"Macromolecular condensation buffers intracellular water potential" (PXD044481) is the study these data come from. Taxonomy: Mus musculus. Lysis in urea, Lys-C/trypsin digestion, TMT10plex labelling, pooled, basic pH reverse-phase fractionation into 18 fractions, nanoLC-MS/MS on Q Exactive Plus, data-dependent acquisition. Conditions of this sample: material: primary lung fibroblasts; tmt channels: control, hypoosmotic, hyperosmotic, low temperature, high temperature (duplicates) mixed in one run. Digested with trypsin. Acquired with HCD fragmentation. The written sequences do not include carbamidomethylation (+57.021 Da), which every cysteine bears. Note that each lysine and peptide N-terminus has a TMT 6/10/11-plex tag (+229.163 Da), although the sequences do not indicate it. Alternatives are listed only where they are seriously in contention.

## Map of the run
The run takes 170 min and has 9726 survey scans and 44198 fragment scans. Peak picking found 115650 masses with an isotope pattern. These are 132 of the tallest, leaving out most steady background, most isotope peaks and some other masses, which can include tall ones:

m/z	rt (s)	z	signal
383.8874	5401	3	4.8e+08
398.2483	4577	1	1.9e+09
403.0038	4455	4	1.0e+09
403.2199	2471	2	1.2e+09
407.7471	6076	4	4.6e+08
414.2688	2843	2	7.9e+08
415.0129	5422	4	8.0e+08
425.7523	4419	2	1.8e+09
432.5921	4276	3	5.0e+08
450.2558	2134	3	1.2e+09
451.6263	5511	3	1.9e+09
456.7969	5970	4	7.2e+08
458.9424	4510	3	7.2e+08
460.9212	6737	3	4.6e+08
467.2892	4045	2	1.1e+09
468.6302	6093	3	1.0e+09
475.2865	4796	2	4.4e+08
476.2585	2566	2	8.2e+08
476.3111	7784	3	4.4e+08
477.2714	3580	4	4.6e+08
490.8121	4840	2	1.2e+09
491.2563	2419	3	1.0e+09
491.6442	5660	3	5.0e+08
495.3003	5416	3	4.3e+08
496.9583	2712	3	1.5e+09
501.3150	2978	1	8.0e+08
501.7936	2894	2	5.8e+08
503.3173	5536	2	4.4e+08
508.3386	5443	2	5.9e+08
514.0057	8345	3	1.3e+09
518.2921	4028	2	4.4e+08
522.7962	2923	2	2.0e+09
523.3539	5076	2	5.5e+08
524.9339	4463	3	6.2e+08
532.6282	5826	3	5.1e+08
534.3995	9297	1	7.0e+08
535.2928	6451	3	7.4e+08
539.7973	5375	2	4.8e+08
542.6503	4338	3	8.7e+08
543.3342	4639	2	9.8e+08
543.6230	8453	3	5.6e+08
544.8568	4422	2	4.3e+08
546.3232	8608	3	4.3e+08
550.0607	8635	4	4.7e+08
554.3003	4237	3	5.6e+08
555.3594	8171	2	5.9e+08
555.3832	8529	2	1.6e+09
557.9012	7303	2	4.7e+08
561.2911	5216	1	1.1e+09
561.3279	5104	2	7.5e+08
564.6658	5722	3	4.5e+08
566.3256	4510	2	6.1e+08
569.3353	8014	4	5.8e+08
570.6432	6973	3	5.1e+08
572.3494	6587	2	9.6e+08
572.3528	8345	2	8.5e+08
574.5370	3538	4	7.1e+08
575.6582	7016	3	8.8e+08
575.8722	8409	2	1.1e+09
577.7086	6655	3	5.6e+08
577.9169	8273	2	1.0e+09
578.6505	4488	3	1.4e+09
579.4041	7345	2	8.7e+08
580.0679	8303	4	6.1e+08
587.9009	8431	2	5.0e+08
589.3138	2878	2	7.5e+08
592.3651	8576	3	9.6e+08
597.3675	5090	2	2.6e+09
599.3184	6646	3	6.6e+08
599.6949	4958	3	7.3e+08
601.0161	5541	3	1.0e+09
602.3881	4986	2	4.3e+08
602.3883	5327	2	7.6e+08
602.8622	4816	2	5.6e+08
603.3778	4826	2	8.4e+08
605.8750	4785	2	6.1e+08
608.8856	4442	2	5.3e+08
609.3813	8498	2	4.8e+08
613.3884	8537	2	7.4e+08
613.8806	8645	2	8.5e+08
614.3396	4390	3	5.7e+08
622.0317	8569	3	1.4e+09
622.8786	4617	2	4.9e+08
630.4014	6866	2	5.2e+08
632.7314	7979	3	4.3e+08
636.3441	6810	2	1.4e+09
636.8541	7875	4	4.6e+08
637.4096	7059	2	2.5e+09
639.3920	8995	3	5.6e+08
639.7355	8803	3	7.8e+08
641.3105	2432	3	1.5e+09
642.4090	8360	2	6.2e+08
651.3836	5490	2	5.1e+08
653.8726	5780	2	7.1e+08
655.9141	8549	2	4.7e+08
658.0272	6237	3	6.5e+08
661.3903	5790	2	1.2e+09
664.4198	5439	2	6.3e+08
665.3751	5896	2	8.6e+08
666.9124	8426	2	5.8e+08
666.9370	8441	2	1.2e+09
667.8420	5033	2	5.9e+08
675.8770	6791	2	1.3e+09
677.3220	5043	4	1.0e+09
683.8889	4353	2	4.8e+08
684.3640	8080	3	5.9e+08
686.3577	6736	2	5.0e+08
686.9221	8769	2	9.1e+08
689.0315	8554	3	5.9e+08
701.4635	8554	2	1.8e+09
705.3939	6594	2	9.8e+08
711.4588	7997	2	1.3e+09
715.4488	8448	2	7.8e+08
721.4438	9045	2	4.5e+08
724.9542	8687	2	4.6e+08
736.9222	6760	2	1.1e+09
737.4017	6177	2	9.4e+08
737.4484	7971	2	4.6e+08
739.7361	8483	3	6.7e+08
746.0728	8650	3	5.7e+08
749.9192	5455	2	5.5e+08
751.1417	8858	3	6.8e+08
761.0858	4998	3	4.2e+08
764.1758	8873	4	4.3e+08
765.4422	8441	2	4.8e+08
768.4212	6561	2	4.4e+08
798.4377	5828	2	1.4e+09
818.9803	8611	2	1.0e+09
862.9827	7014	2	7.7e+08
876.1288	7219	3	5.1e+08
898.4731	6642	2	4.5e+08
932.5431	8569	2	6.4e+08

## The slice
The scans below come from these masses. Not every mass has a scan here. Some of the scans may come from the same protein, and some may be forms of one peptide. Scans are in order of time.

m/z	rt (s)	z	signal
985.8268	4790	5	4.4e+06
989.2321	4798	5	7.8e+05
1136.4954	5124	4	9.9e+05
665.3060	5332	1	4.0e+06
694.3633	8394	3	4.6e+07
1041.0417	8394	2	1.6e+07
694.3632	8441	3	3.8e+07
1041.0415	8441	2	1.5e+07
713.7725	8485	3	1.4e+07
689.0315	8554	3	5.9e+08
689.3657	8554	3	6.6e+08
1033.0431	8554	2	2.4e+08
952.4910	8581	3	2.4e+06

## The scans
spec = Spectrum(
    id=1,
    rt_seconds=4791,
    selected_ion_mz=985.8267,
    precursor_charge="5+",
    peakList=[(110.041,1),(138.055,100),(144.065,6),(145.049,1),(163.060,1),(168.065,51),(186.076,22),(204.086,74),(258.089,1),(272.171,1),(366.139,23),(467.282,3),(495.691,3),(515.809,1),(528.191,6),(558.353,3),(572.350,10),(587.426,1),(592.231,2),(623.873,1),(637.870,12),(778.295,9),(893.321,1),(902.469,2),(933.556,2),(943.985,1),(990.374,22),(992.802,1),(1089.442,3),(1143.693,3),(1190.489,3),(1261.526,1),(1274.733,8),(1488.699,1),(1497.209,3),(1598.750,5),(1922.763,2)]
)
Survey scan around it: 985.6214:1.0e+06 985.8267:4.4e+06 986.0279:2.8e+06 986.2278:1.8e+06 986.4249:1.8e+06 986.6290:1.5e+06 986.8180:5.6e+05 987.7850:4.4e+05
Proposed peptides:
1) KVSCPIMPCSNATVPDGECCPR with an N-glycan of about 1931 Da, composition not settled, taking the precursor as the M+1 isotope peak	0.90
Protein: Thrombospondin-1 (Thbs1, P35441)
Annotated peaks: oxonium HexNAc fragment at 138.055; oxonium HexNAc fragment at 144.065; oxonium HexNAc-2H2O at 168.065; oxonium HexNAc-H2O at 186.076; oxonium HexNAc at 204.086; CP internal at 258.089; y2+ at 272.171; oxonium HexHexNAc at 366.139; b4++ at 467.282; y8++ at 495.691; b5++ at 515.809; oxonium Hex2HexNAc at 528.191; b6++ at 572.350; b1+ at 587.426; y4+ at 592.231; b7++ at 637.870; y6+ at 778.295; y7+ at 893.321; b12++ at 902.469; b4+ at 933.556; b13-H2O++ at 943.985; y8+ at 990.374; y9+ at 1089.442; b6+ at 1143.693; y10+ at 1190.489; y11+ at 1261.526; b7+ at 1274.733; Y0++ at 1497.209; Y1++ at 1598.750

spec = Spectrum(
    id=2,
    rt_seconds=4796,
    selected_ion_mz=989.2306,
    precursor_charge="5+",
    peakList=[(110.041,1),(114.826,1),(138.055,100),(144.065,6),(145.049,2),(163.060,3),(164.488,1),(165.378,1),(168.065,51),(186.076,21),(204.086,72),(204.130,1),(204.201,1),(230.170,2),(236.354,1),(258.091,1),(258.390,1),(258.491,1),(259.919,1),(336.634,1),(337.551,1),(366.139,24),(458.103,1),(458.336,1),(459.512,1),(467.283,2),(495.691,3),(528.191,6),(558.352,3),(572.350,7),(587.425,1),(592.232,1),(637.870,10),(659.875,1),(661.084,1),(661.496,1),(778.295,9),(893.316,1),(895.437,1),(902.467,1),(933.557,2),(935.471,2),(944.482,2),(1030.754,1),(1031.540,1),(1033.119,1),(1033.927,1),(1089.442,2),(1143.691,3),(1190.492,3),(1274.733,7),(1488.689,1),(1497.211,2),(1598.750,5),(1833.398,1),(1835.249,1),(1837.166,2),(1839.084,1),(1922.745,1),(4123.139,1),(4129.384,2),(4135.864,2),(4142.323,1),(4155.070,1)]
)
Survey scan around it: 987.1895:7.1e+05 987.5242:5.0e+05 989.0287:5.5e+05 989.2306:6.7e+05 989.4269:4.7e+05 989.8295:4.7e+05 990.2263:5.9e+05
Proposed peptides:
1) KVSCPIMPCSN(+1946.69)ATVPDGECCPR with an M+2 precursor	0.90
Protein: Thrombospondin-1 (Thbs1, P35441)
Annotated peaks: oxonium HexNAc fragment at 138.055; oxonium HexNAc fragment at 144.065; oxonium HexNAc-2H2O at 168.065; oxonium HexNAc-H2O at 186.076; oxonium HexNAc at 204.086; intact tag at 230.170; CP internal at 258.091; oxonium HexHexNAc at 366.139; b4++ at 467.283; y8++ at 495.691; oxonium Hex2HexNAc at 528.191; b6++ at 572.350; b1+ at 587.425; y4+ at 592.232; b7++ at 637.870; y6+ at 778.295; y7+ at 893.316; b12++ at 902.467; b4+ at 933.557; b13-NH3++ at 944.482; y9+ at 1089.442; b6+ at 1143.691; y10+ at 1190.492; b7+ at 1274.733; Y0++ at 1497.211; Y1++ at 1598.750

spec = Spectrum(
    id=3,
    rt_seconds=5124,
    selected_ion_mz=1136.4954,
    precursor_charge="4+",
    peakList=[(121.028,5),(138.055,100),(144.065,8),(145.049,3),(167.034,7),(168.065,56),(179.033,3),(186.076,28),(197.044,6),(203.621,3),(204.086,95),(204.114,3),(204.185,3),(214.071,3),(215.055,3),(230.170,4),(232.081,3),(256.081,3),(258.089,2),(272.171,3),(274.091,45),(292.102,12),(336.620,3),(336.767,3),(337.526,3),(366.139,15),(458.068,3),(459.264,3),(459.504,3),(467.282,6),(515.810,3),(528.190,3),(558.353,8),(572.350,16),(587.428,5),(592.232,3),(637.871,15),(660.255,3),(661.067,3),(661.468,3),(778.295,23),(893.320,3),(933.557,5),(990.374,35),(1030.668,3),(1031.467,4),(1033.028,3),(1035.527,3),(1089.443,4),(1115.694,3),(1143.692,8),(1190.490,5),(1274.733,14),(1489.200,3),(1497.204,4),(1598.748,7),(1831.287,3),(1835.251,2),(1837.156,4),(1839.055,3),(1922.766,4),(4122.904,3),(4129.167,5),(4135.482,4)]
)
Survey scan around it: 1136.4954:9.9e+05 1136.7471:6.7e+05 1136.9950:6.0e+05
Proposed peptides:
1) KVSCPIMPCSN(+1548.54)ATVPDGECCPR with an M+1 precursor	0.90
Protein: Thrombospondin-1 (Thbs1, P35441)
Annotated peaks: oxonium HexNAc fragment at 138.055; oxonium HexNAc fragment at 144.065; oxonium HexNAc-2H2O at 168.065; oxonium HexNAc-H2O at 186.076; oxonium HexNAc at 204.086; intact tag at 230.170; CP internal at 258.089; y2+ at 272.171; oxonium NeuAc-H2O at 274.091; oxonium NeuAc at 292.102; oxonium HexHexNAc at 366.139; b4++ at 467.282; b5++ at 515.810; oxonium Hex2HexNAc at 528.190; b6++ at 572.350; b1+ at 587.428; y4+ at 592.232; b7++ at 637.871; y6+ at 778.295; y7+ at 893.320; b4+ at 933.557; y8+ at 990.374; y9+ at 1089.443; a6+ at 1115.694; b6+ at 1143.692; y10+ at 1190.490; b7+ at 1274.733; Y0++ at 1497.204; Y1++ at 1598.748

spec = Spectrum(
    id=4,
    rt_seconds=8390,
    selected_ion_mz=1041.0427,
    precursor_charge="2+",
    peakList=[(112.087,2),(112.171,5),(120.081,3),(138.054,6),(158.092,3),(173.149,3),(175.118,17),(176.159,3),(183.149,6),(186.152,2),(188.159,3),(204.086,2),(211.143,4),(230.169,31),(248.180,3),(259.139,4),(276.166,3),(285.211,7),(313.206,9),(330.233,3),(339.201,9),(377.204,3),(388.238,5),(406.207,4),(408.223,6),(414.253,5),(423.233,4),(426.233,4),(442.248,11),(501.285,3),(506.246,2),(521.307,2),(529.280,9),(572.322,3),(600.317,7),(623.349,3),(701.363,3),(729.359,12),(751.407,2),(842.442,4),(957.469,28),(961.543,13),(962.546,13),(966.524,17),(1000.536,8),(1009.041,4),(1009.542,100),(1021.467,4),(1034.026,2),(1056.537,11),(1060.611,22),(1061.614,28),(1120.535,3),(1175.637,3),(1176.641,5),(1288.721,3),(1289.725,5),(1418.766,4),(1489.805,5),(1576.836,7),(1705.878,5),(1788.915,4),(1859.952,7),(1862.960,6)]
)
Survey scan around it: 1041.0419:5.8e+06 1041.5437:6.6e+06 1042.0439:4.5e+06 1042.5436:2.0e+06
Proposed peptides:
1) M(+15.99)ESAELDVPIQSIFTR	0.99
Protein: Thrombospondin-1 (Thbs1, P35441)
Annotated peaks: imm(R-NH3) at 112.087; imm(F) at 120.081; y1-NH3+ at 158.092; y1+ at 175.118; intact tag at 230.169; y2-NH3+ at 259.139; y2+ at 276.166; b1+ at 377.204; y3-NH3+ at 406.207; y3+ at 423.233; b2-CH4SO+ at 442.248; b2+ at 506.246; b3-CH4SO+ at 529.280; b4-CH4SO+ at 600.317; y5+ at 623.349; b5-CH4SO+ at 729.359; y6+ at 751.407; b6-CH4SO+ at 842.442; b7-CH4SO+ at 957.469; y8+ at 961.543; y8+ 13C at 962.546; precursor-CH4SO++ at 1009.041; b7+ at 1021.467; b8-CH4SO+ at 1056.537; y9+ at 1060.611; y9+ 13C at 1061.614; b8+ at 1120.535; y10+ at 1175.637; y11+ at 1288.721

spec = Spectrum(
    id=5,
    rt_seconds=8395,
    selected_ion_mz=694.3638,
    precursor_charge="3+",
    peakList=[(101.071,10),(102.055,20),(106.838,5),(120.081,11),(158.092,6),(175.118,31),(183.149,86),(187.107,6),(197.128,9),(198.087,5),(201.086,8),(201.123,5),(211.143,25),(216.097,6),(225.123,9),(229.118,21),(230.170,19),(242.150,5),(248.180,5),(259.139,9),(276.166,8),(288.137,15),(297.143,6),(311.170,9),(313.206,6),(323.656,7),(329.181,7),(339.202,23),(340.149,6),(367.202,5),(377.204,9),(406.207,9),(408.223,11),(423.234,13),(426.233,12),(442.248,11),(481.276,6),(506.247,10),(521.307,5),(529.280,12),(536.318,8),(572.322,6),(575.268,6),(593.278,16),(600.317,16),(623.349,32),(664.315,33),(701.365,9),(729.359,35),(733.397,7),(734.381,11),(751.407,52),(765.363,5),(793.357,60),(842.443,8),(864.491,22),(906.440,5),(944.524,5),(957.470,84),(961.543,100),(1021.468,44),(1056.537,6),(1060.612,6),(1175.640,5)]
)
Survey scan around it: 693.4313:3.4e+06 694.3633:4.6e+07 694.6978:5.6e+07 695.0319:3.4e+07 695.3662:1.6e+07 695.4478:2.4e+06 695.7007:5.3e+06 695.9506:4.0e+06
Same neutral mass as scan 4, in a different charge state and at about the same time. Recurring here: scan 4's y1+, y2+, y3+, y5+, y6+, y8+, y9+ and y10+.
Proposed peptides:
1) M(+15.99)ESAELDVPIQSIFTR	0.99
Protein: Thrombospondin-1 (Thbs1, P35441)
Annotated peaks: imm(Q) at 101.071; imm(E) at 102.055; imm(F) at 120.081; y1-NH3+ at 158.092; y1+ at 175.118; PI-CO internal at 183.149; VP internal at 197.128; QS-H2O internal at 198.087; AE internal at 201.086; SI internal at 201.123; PI internal at 211.143; QS internal at 216.097; LD internal at 229.118; intact tag at 230.170; IQ internal at 242.150; y2-NH3+ at 259.139; y2+ at 276.166; IQS-H2O internal at 311.170; IQS internal at 329.181; PIQ internal at 339.202; y6-H2O++ at 367.202; b1+ at 377.204; y3-NH3+ at 406.207; y3+ at 423.234; PIQS internal at 426.233; b2-CH4SO+ at 442.248; y8++ at 481.276; b2+ at 506.247; b3-CH4SO+ at 529.280; y4+ at 536.318; b3-H2O+ at 575.268; b3+ at 593.278; b4-CH4SO+ at 600.317; y5+ at 623.349; b4+ at 664.315; b5-CH4SO+ at 729.359; y6-H2O+ at 733.397; y6-NH3+ at 734.381; y6+ at 751.407; a5+ at 765.363; b5+ at 793.357; b6-CH4SO+ at 842.443; y7+ at 864.491; b6+ at 906.440; y8-NH3+ at 944.524; b7-CH4SO+ at 957.470; y8+ at 961.543; b7+ at 1021.468; b8-CH4SO+ at 1056.537; y9+ at 1060.612; y10+ at 1175.640

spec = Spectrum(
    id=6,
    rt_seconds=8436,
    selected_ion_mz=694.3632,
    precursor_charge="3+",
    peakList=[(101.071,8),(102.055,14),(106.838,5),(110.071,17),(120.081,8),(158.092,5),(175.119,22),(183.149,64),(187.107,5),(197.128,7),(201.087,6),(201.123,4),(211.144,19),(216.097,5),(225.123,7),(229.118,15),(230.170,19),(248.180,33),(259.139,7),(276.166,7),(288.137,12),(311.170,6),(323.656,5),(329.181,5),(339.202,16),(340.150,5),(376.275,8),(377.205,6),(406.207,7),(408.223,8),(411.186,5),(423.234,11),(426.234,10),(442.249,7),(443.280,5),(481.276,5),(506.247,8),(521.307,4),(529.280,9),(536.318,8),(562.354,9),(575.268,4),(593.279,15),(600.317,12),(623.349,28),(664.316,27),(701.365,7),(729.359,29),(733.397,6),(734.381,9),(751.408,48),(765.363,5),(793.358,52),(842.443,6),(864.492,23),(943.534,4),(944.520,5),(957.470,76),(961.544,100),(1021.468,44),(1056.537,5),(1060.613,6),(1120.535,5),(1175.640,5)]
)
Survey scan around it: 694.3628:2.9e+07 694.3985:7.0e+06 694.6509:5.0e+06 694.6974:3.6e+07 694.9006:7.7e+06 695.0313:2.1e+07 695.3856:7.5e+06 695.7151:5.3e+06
Same precursor as scan 5. Shared peaks include that scan's y4+, y5+, y6+, y7+, y8+, y8++, y9+ and y10+.
Proposed peptides:
1) M(+15.99)ESAELDVPIQSIFTR	0.99
Protein: Thrombospondin-1 (Thbs1, P35441)
Annotated peaks: imm(Q) at 101.071; imm(E) at 102.055; imm(F) at 120.081; y1-NH3+ at 158.092; y1+ at 175.119; PI-CO internal at 183.149; VP internal at 197.128; AE internal at 201.087; SI internal at 201.123; PI internal at 211.144; QS internal at 216.097; LD internal at 229.118; intact tag at 230.170; y2-NH3+ at 259.139; y2+ at 276.166; IQS-H2O internal at 311.170; IQS internal at 329.181; PIQ internal at 339.202; b1+ at 377.205; y3-NH3+ at 406.207; y3+ at 423.234; PIQS internal at 426.234; b2-CH4SO+ at 442.249; y8++ at 481.276; b2+ at 506.247; b3-CH4SO+ at 529.280; y4+ at 536.318; b3-H2O+ at 575.268; b3+ at 593.279; b4-CH4SO+ at 600.317; y5+ at 623.349; b4+ at 664.316; b5-CH4SO+ at 729.359; y6-H2O+ at 733.397; y6-NH3+ at 734.381; y6+ at 751.408; a5+ at 765.363; b5+ at 793.358; b6-CH4SO+ at 842.443; y7+ at 864.492; y8-H2O+ at 943.534; y8-NH3+ at 944.520; b7-CH4SO+ at 957.470; y8+ at 961.544; b7+ at 1021.468; b8-CH4SO+ at 1056.537; y9+ at 1060.613; b8+ at 1120.535; y10+ at 1175.640

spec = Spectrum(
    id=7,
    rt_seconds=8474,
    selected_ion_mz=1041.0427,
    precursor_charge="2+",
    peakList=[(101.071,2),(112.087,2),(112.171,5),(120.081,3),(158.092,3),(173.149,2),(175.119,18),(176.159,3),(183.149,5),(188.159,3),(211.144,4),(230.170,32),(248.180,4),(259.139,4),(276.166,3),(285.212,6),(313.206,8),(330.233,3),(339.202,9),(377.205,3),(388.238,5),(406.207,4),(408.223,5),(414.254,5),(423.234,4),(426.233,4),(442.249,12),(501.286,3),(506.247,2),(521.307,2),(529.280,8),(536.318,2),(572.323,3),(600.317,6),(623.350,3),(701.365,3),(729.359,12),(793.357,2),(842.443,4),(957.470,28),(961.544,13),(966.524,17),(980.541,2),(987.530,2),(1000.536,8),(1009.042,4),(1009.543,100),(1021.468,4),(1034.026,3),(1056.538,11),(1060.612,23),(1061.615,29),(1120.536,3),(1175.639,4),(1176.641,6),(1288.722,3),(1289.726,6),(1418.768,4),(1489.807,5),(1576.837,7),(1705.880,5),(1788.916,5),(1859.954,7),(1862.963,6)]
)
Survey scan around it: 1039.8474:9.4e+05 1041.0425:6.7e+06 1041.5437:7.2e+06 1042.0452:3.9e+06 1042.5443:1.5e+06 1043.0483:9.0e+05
The same precursor as scan 4. The peaks in common include scan 4's y1+, y2+, y3+, y5+, y8+, y9+, y10+ and y11+.
Proposed peptides:
1) M(+15.99)ESAELDVPIQSIFTR	0.99
Protein: Thrombospondin-1 (Thbs1, P35441)
Annotated peaks: imm(Q) at 101.071; imm(R-NH3) at 112.087; imm(F) at 120.081; y1-NH3+ at 158.092; y1+ at 175.119; intact tag at 230.170; y2-NH3+ at 259.139; y2+ at 276.166; PIQ internal at 339.202; b1+ at 377.205; y3-NH3+ at 406.207; y3+ at 423.234; PIQS internal at 426.233; b2-CH4SO+ at 442.249; b2+ at 506.247; b3-CH4SO+ at 529.280; y4+ at 536.318; b4-CH4SO+ at 600.317; y5+ at 623.350; b5-CH4SO+ at 729.359; b5+ at 793.357; b6-CH4SO+ at 842.443; b7-CH4SO+ at 957.470; y8+ at 961.544; precursor-CH4SO++ at 1009.042; b7+ at 1021.468; b8-CH4SO+ at 1056.538; y9+ at 1060.612; y9+ 13C at 1061.615; b8+ at 1120.536; y10+ at 1175.639; y11+ at 1288.722

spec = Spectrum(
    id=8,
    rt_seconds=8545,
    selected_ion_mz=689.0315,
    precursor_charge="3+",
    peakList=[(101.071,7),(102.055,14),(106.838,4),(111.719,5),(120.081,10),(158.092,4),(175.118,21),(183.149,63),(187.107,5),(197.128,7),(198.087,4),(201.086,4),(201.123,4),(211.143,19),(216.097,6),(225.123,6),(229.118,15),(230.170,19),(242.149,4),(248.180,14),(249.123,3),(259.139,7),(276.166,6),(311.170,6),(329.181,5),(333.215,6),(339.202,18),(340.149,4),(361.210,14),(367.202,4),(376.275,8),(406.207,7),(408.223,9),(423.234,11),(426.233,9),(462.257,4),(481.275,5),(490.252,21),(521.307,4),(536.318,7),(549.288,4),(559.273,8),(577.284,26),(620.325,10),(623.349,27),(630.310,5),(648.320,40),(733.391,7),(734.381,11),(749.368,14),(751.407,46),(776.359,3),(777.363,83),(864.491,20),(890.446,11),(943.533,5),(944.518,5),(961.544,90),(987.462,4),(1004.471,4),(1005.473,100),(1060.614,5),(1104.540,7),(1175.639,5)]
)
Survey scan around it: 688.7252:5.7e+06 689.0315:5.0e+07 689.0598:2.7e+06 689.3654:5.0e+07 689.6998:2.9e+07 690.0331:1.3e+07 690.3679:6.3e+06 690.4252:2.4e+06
Against scan 6, this peptide measures about 16.00 Da lighter. Recurring here: scan 6's y4+, y5+, y6+, y7+, y8+, y8++, y9+ and y10+. Shifted by that mass: scan 6's b1+ to 361.210, b2+ to 490.252, b3+ to 577.284, b4+ to 648.320, b5+ to 777.363.
Proposed peptides:
1) MESAELDVPIQSIFTR	0.99
Protein: Thrombospondin-1 (Thbs1, P35441)
Annotated peaks: imm(Q) at 101.071; imm(E) at 102.055; imm(F) at 120.081; y1-NH3+ at 158.092; y1+ at 175.118; PI-CO internal at 183.149; VP internal at 197.128; QS-H2O internal at 198.087; AE internal at 201.086; SI internal at 201.123; PI internal at 211.143; QS internal at 216.097; LD internal at 229.118; intact tag at 230.170; IQ internal at 242.149; FT internal at 249.123; y2-NH3+ at 259.139; y2+ at 276.166; IQS-H2O internal at 311.170; IQS internal at 329.181; a1+ at 333.215; PIQ internal at 339.202; b1+ at 361.210; y6-H2O++ at 367.202; y3-NH3+ at 406.207; y3+ at 423.234; PIQS internal at 426.233; a2+ at 462.257; y8++ at 481.275; b2+ at 490.252; y4+ at 536.318; a3+ at 549.288; b3-H2O+ at 559.273; b3+ at 577.284; a4+ at 620.325; y5+ at 623.349; b4-H2O+ at 630.310; b4+ at 648.320; y6-H2O+ at 733.391; y6-NH3+ at 734.381; a5+ at 749.368; y6+ at 751.407; b5+ at 777.363; y7+ at 864.491; b6+ at 890.446; y8-H2O+ at 943.533; y8-NH3+ at 944.518; y8+ at 961.544; b7-H2O+ at 987.462; b7+ at 1005.473; y9+ at 1060.614; b8+ at 1104.540; y10+ at 1175.639

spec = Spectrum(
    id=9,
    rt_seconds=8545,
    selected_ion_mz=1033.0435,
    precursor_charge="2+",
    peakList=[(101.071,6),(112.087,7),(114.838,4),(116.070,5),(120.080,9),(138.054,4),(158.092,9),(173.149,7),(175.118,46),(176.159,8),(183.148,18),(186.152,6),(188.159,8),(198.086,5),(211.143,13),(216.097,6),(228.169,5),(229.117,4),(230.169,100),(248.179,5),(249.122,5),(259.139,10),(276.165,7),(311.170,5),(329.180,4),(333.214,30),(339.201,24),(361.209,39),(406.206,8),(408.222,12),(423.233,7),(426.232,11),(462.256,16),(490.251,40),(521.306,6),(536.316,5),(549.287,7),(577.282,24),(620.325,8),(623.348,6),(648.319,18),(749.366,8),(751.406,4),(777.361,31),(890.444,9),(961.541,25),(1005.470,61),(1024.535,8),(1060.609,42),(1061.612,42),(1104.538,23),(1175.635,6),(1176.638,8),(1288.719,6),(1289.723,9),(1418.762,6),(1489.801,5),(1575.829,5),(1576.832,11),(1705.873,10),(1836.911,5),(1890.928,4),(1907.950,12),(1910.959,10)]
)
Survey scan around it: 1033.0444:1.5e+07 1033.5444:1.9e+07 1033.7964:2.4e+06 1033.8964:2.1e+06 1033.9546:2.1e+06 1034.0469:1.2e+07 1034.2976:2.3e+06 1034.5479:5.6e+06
Same neutral mass as scan 8, in a different charge state and at about the same time. Recurring here: that scan's y2+, y3+, y4+, y5+, y6+, y8+, y9+ and y10+.
Proposed peptides:
1) MESAELDVPIQSIFTR	0.99
Protein: Thrombospondin-1 (Thbs1, P35441)
Annotated peaks: imm(Q) at 101.071; imm(R-NH3) at 112.087; imm(F) at 120.080; y1-NH3+ at 158.092; y1+ at 175.118; PI-CO internal at 183.148; QS-H2O internal at 198.086; PI internal at 211.143; QS internal at 216.097; LD internal at 229.117; intact tag at 230.169; FT internal at 249.122; y2-NH3+ at 259.139; y2+ at 276.165; IQS-H2O internal at 311.170; IQS internal at 329.180; a1+ at 333.214; PIQ internal at 339.201; b1+ at 361.209; y3-NH3+ at 406.206; y3+ at 423.233; PIQS internal at 426.232; a2+ at 462.256; b2+ at 490.251; y4+ at 536.316; a3+ at 549.287; b3+ at 577.282; a4+ at 620.325; y5+ at 623.348; b4+ at 648.319; a5+ at 749.366; y6+ at 751.406; b5+ at 777.361; b6+ at 890.444; y8+ at 961.541; b7+ at 1005.470; precursor-NH3++ at 1024.535; y9+ at 1060.609; y9+ 13C at 1061.612; b8+ at 1104.538; y10+ at 1175.635; y10+ 13C at 1176.638; y11+ at 1288.719; y11+ 13C at 1289.723; y14+ at 1575.829

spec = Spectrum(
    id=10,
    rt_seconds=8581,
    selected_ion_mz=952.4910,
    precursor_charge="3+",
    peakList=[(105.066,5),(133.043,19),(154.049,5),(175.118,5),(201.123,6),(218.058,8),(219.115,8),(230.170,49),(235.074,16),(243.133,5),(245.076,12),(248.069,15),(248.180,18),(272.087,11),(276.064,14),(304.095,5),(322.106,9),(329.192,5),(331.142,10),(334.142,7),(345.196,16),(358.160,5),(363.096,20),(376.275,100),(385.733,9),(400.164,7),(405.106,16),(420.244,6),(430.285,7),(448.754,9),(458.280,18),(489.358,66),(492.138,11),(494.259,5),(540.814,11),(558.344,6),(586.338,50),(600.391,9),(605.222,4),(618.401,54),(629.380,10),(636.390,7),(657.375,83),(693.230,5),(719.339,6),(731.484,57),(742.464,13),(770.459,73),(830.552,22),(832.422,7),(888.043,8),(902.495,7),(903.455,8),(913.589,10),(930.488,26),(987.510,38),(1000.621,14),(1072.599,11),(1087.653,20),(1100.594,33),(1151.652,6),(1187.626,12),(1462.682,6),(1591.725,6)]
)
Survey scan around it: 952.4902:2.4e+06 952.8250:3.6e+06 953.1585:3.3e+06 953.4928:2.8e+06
Proposed peptides:
1) DLQAICGLSCDELSSM(+15.99)VLELK	0.99
Protein: Thrombospondin-1 (Thbs1, P35441)
Annotated peaks: imm(C(cam)) at 133.043; LS internal at 201.123; CG internal at 218.058; intact tag at 230.170; SM(+15.99) internal at 235.074; EL internal at 243.133; DE internal at 245.076; SC internal at 248.069; CD internal at 276.064; SSM(+15.99)-H2O internal at 304.095; SSM(+15.99) internal at 322.106; ICG internal at 331.142; SM(+15.99)V internal at 334.142; b1+ at 345.196; DEL internal at 358.160; SCD internal at 363.096; y1+ at 376.275; CDE internal at 405.106; a2+ at 430.285; b2+ at 458.280; y2+ at 489.358; SCDE internal at 492.138; a3+ at 558.344; b3+ at 586.338; y3-H2O+ at 600.391; y3+ at 618.401; a4+ at 629.380; b4+ at 657.375; y4+ at 731.484; a5+ at 742.464; b5+ at 770.459; y5+ at 830.552; a6+ at 902.495; y6-CH4SO+ at 913.589; b6+ at 930.488; b7+ at 987.510; y7-CH4SO+ at 1000.621; a8+ at 1072.599; y8-CH4SO+ at 1087.653; b8+ at 1100.594; y8+ at 1151.652; b9+ at 1187.626; b11+ at 1462.682; b12+ at 1591.725

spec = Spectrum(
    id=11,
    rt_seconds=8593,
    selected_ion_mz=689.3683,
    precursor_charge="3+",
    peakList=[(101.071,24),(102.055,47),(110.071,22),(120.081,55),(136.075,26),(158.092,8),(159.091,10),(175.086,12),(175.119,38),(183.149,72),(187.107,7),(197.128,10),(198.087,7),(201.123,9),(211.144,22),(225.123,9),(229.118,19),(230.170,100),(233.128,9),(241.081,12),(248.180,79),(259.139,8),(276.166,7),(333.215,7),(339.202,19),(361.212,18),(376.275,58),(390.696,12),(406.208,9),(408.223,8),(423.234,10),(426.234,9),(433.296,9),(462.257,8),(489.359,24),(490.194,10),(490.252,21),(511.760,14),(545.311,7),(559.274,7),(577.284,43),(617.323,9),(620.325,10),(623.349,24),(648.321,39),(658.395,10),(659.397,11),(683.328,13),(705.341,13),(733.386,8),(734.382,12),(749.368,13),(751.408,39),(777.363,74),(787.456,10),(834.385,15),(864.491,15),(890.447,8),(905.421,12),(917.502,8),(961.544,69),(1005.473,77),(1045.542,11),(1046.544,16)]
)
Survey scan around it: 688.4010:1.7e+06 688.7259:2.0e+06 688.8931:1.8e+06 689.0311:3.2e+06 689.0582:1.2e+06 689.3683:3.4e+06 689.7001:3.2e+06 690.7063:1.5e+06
Proposed peptides:
1) MESAELDVPIQSIFTR with an M+1 precursor	0.99
Protein: Thrombospondin-1 (Thbs1, P35441)
Annotated peaks: imm(Q) at 101.071; imm(E) at 102.055; imm(F) at 120.081; y1-NH3+ at 158.092; y1+ at 175.119; PI-CO internal at 183.149; VP internal at 197.128; SI internal at 201.123; PI internal at 211.144; LD internal at 229.118; intact tag at 230.170; y2-NH3+ at 259.139; y2+ at 276.166; a1+ at 333.215; PIQ internal at 339.202; b1+ at 361.212; y3-NH3+ at 406.208; y3+ at 423.234; PIQS internal at 426.234; a2+ at 462.257; b2+ at 490.252; b3-H2O+ at 559.274; b3+ at 577.284; a4+ at 620.325; y5+ at 623.349; b4+ at 648.321; y6-NH3+ at 734.382; a5+ at 749.368; y6+ at 751.408; b5+ at 777.363; y7+ at 864.491; b6+ at 890.447; y8+ at 961.544; b7+ at 1005.473

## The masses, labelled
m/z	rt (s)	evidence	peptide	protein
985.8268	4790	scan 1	KVSCPIMPCSNATVPDGECCPR carrying about 1931 Da of N-glycan of unsettled composition, taking the precursor as the M+1 isotope peak	Thbs1
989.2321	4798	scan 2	KVSCPIMPCSN(+1946.69)ATVPDGECCPR with an M+2 precursor	Thbs1
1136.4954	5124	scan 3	KVSCPIMPCSN(+1548.54)ATVPDGECCPR with an M+1 precursor	Thbs1
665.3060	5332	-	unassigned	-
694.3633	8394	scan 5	M(+15.99)ESAELDVPIQSIFTR	Thbs1
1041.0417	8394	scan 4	M(+15.99)ESAELDVPIQSIFTR	Thbs1
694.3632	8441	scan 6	M(+15.99)ESAELDVPIQSIFTR	Thbs1
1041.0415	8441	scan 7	M(+15.99)ESAELDVPIQSIFTR	Thbs1
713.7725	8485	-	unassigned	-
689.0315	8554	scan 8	MESAELDVPIQSIFTR	Thbs1
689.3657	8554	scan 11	MESAELDVPIQSIFTR with an M+1 precursor	Thbs1
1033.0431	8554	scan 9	MESAELDVPIQSIFTR	Thbs1
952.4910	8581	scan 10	DLQAICGLSCDELSSM(+15.99)VLELK	Thbs1

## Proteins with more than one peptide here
- Scans 1, 2, 3, 4, 5, 6, 7, 8, 9, 10 and 11: 3 peptides of Thrombospondin-1 (Thbs1, P35441). These scans cover residues 174-189, 265-285 and 350-371 of its 1170 residues.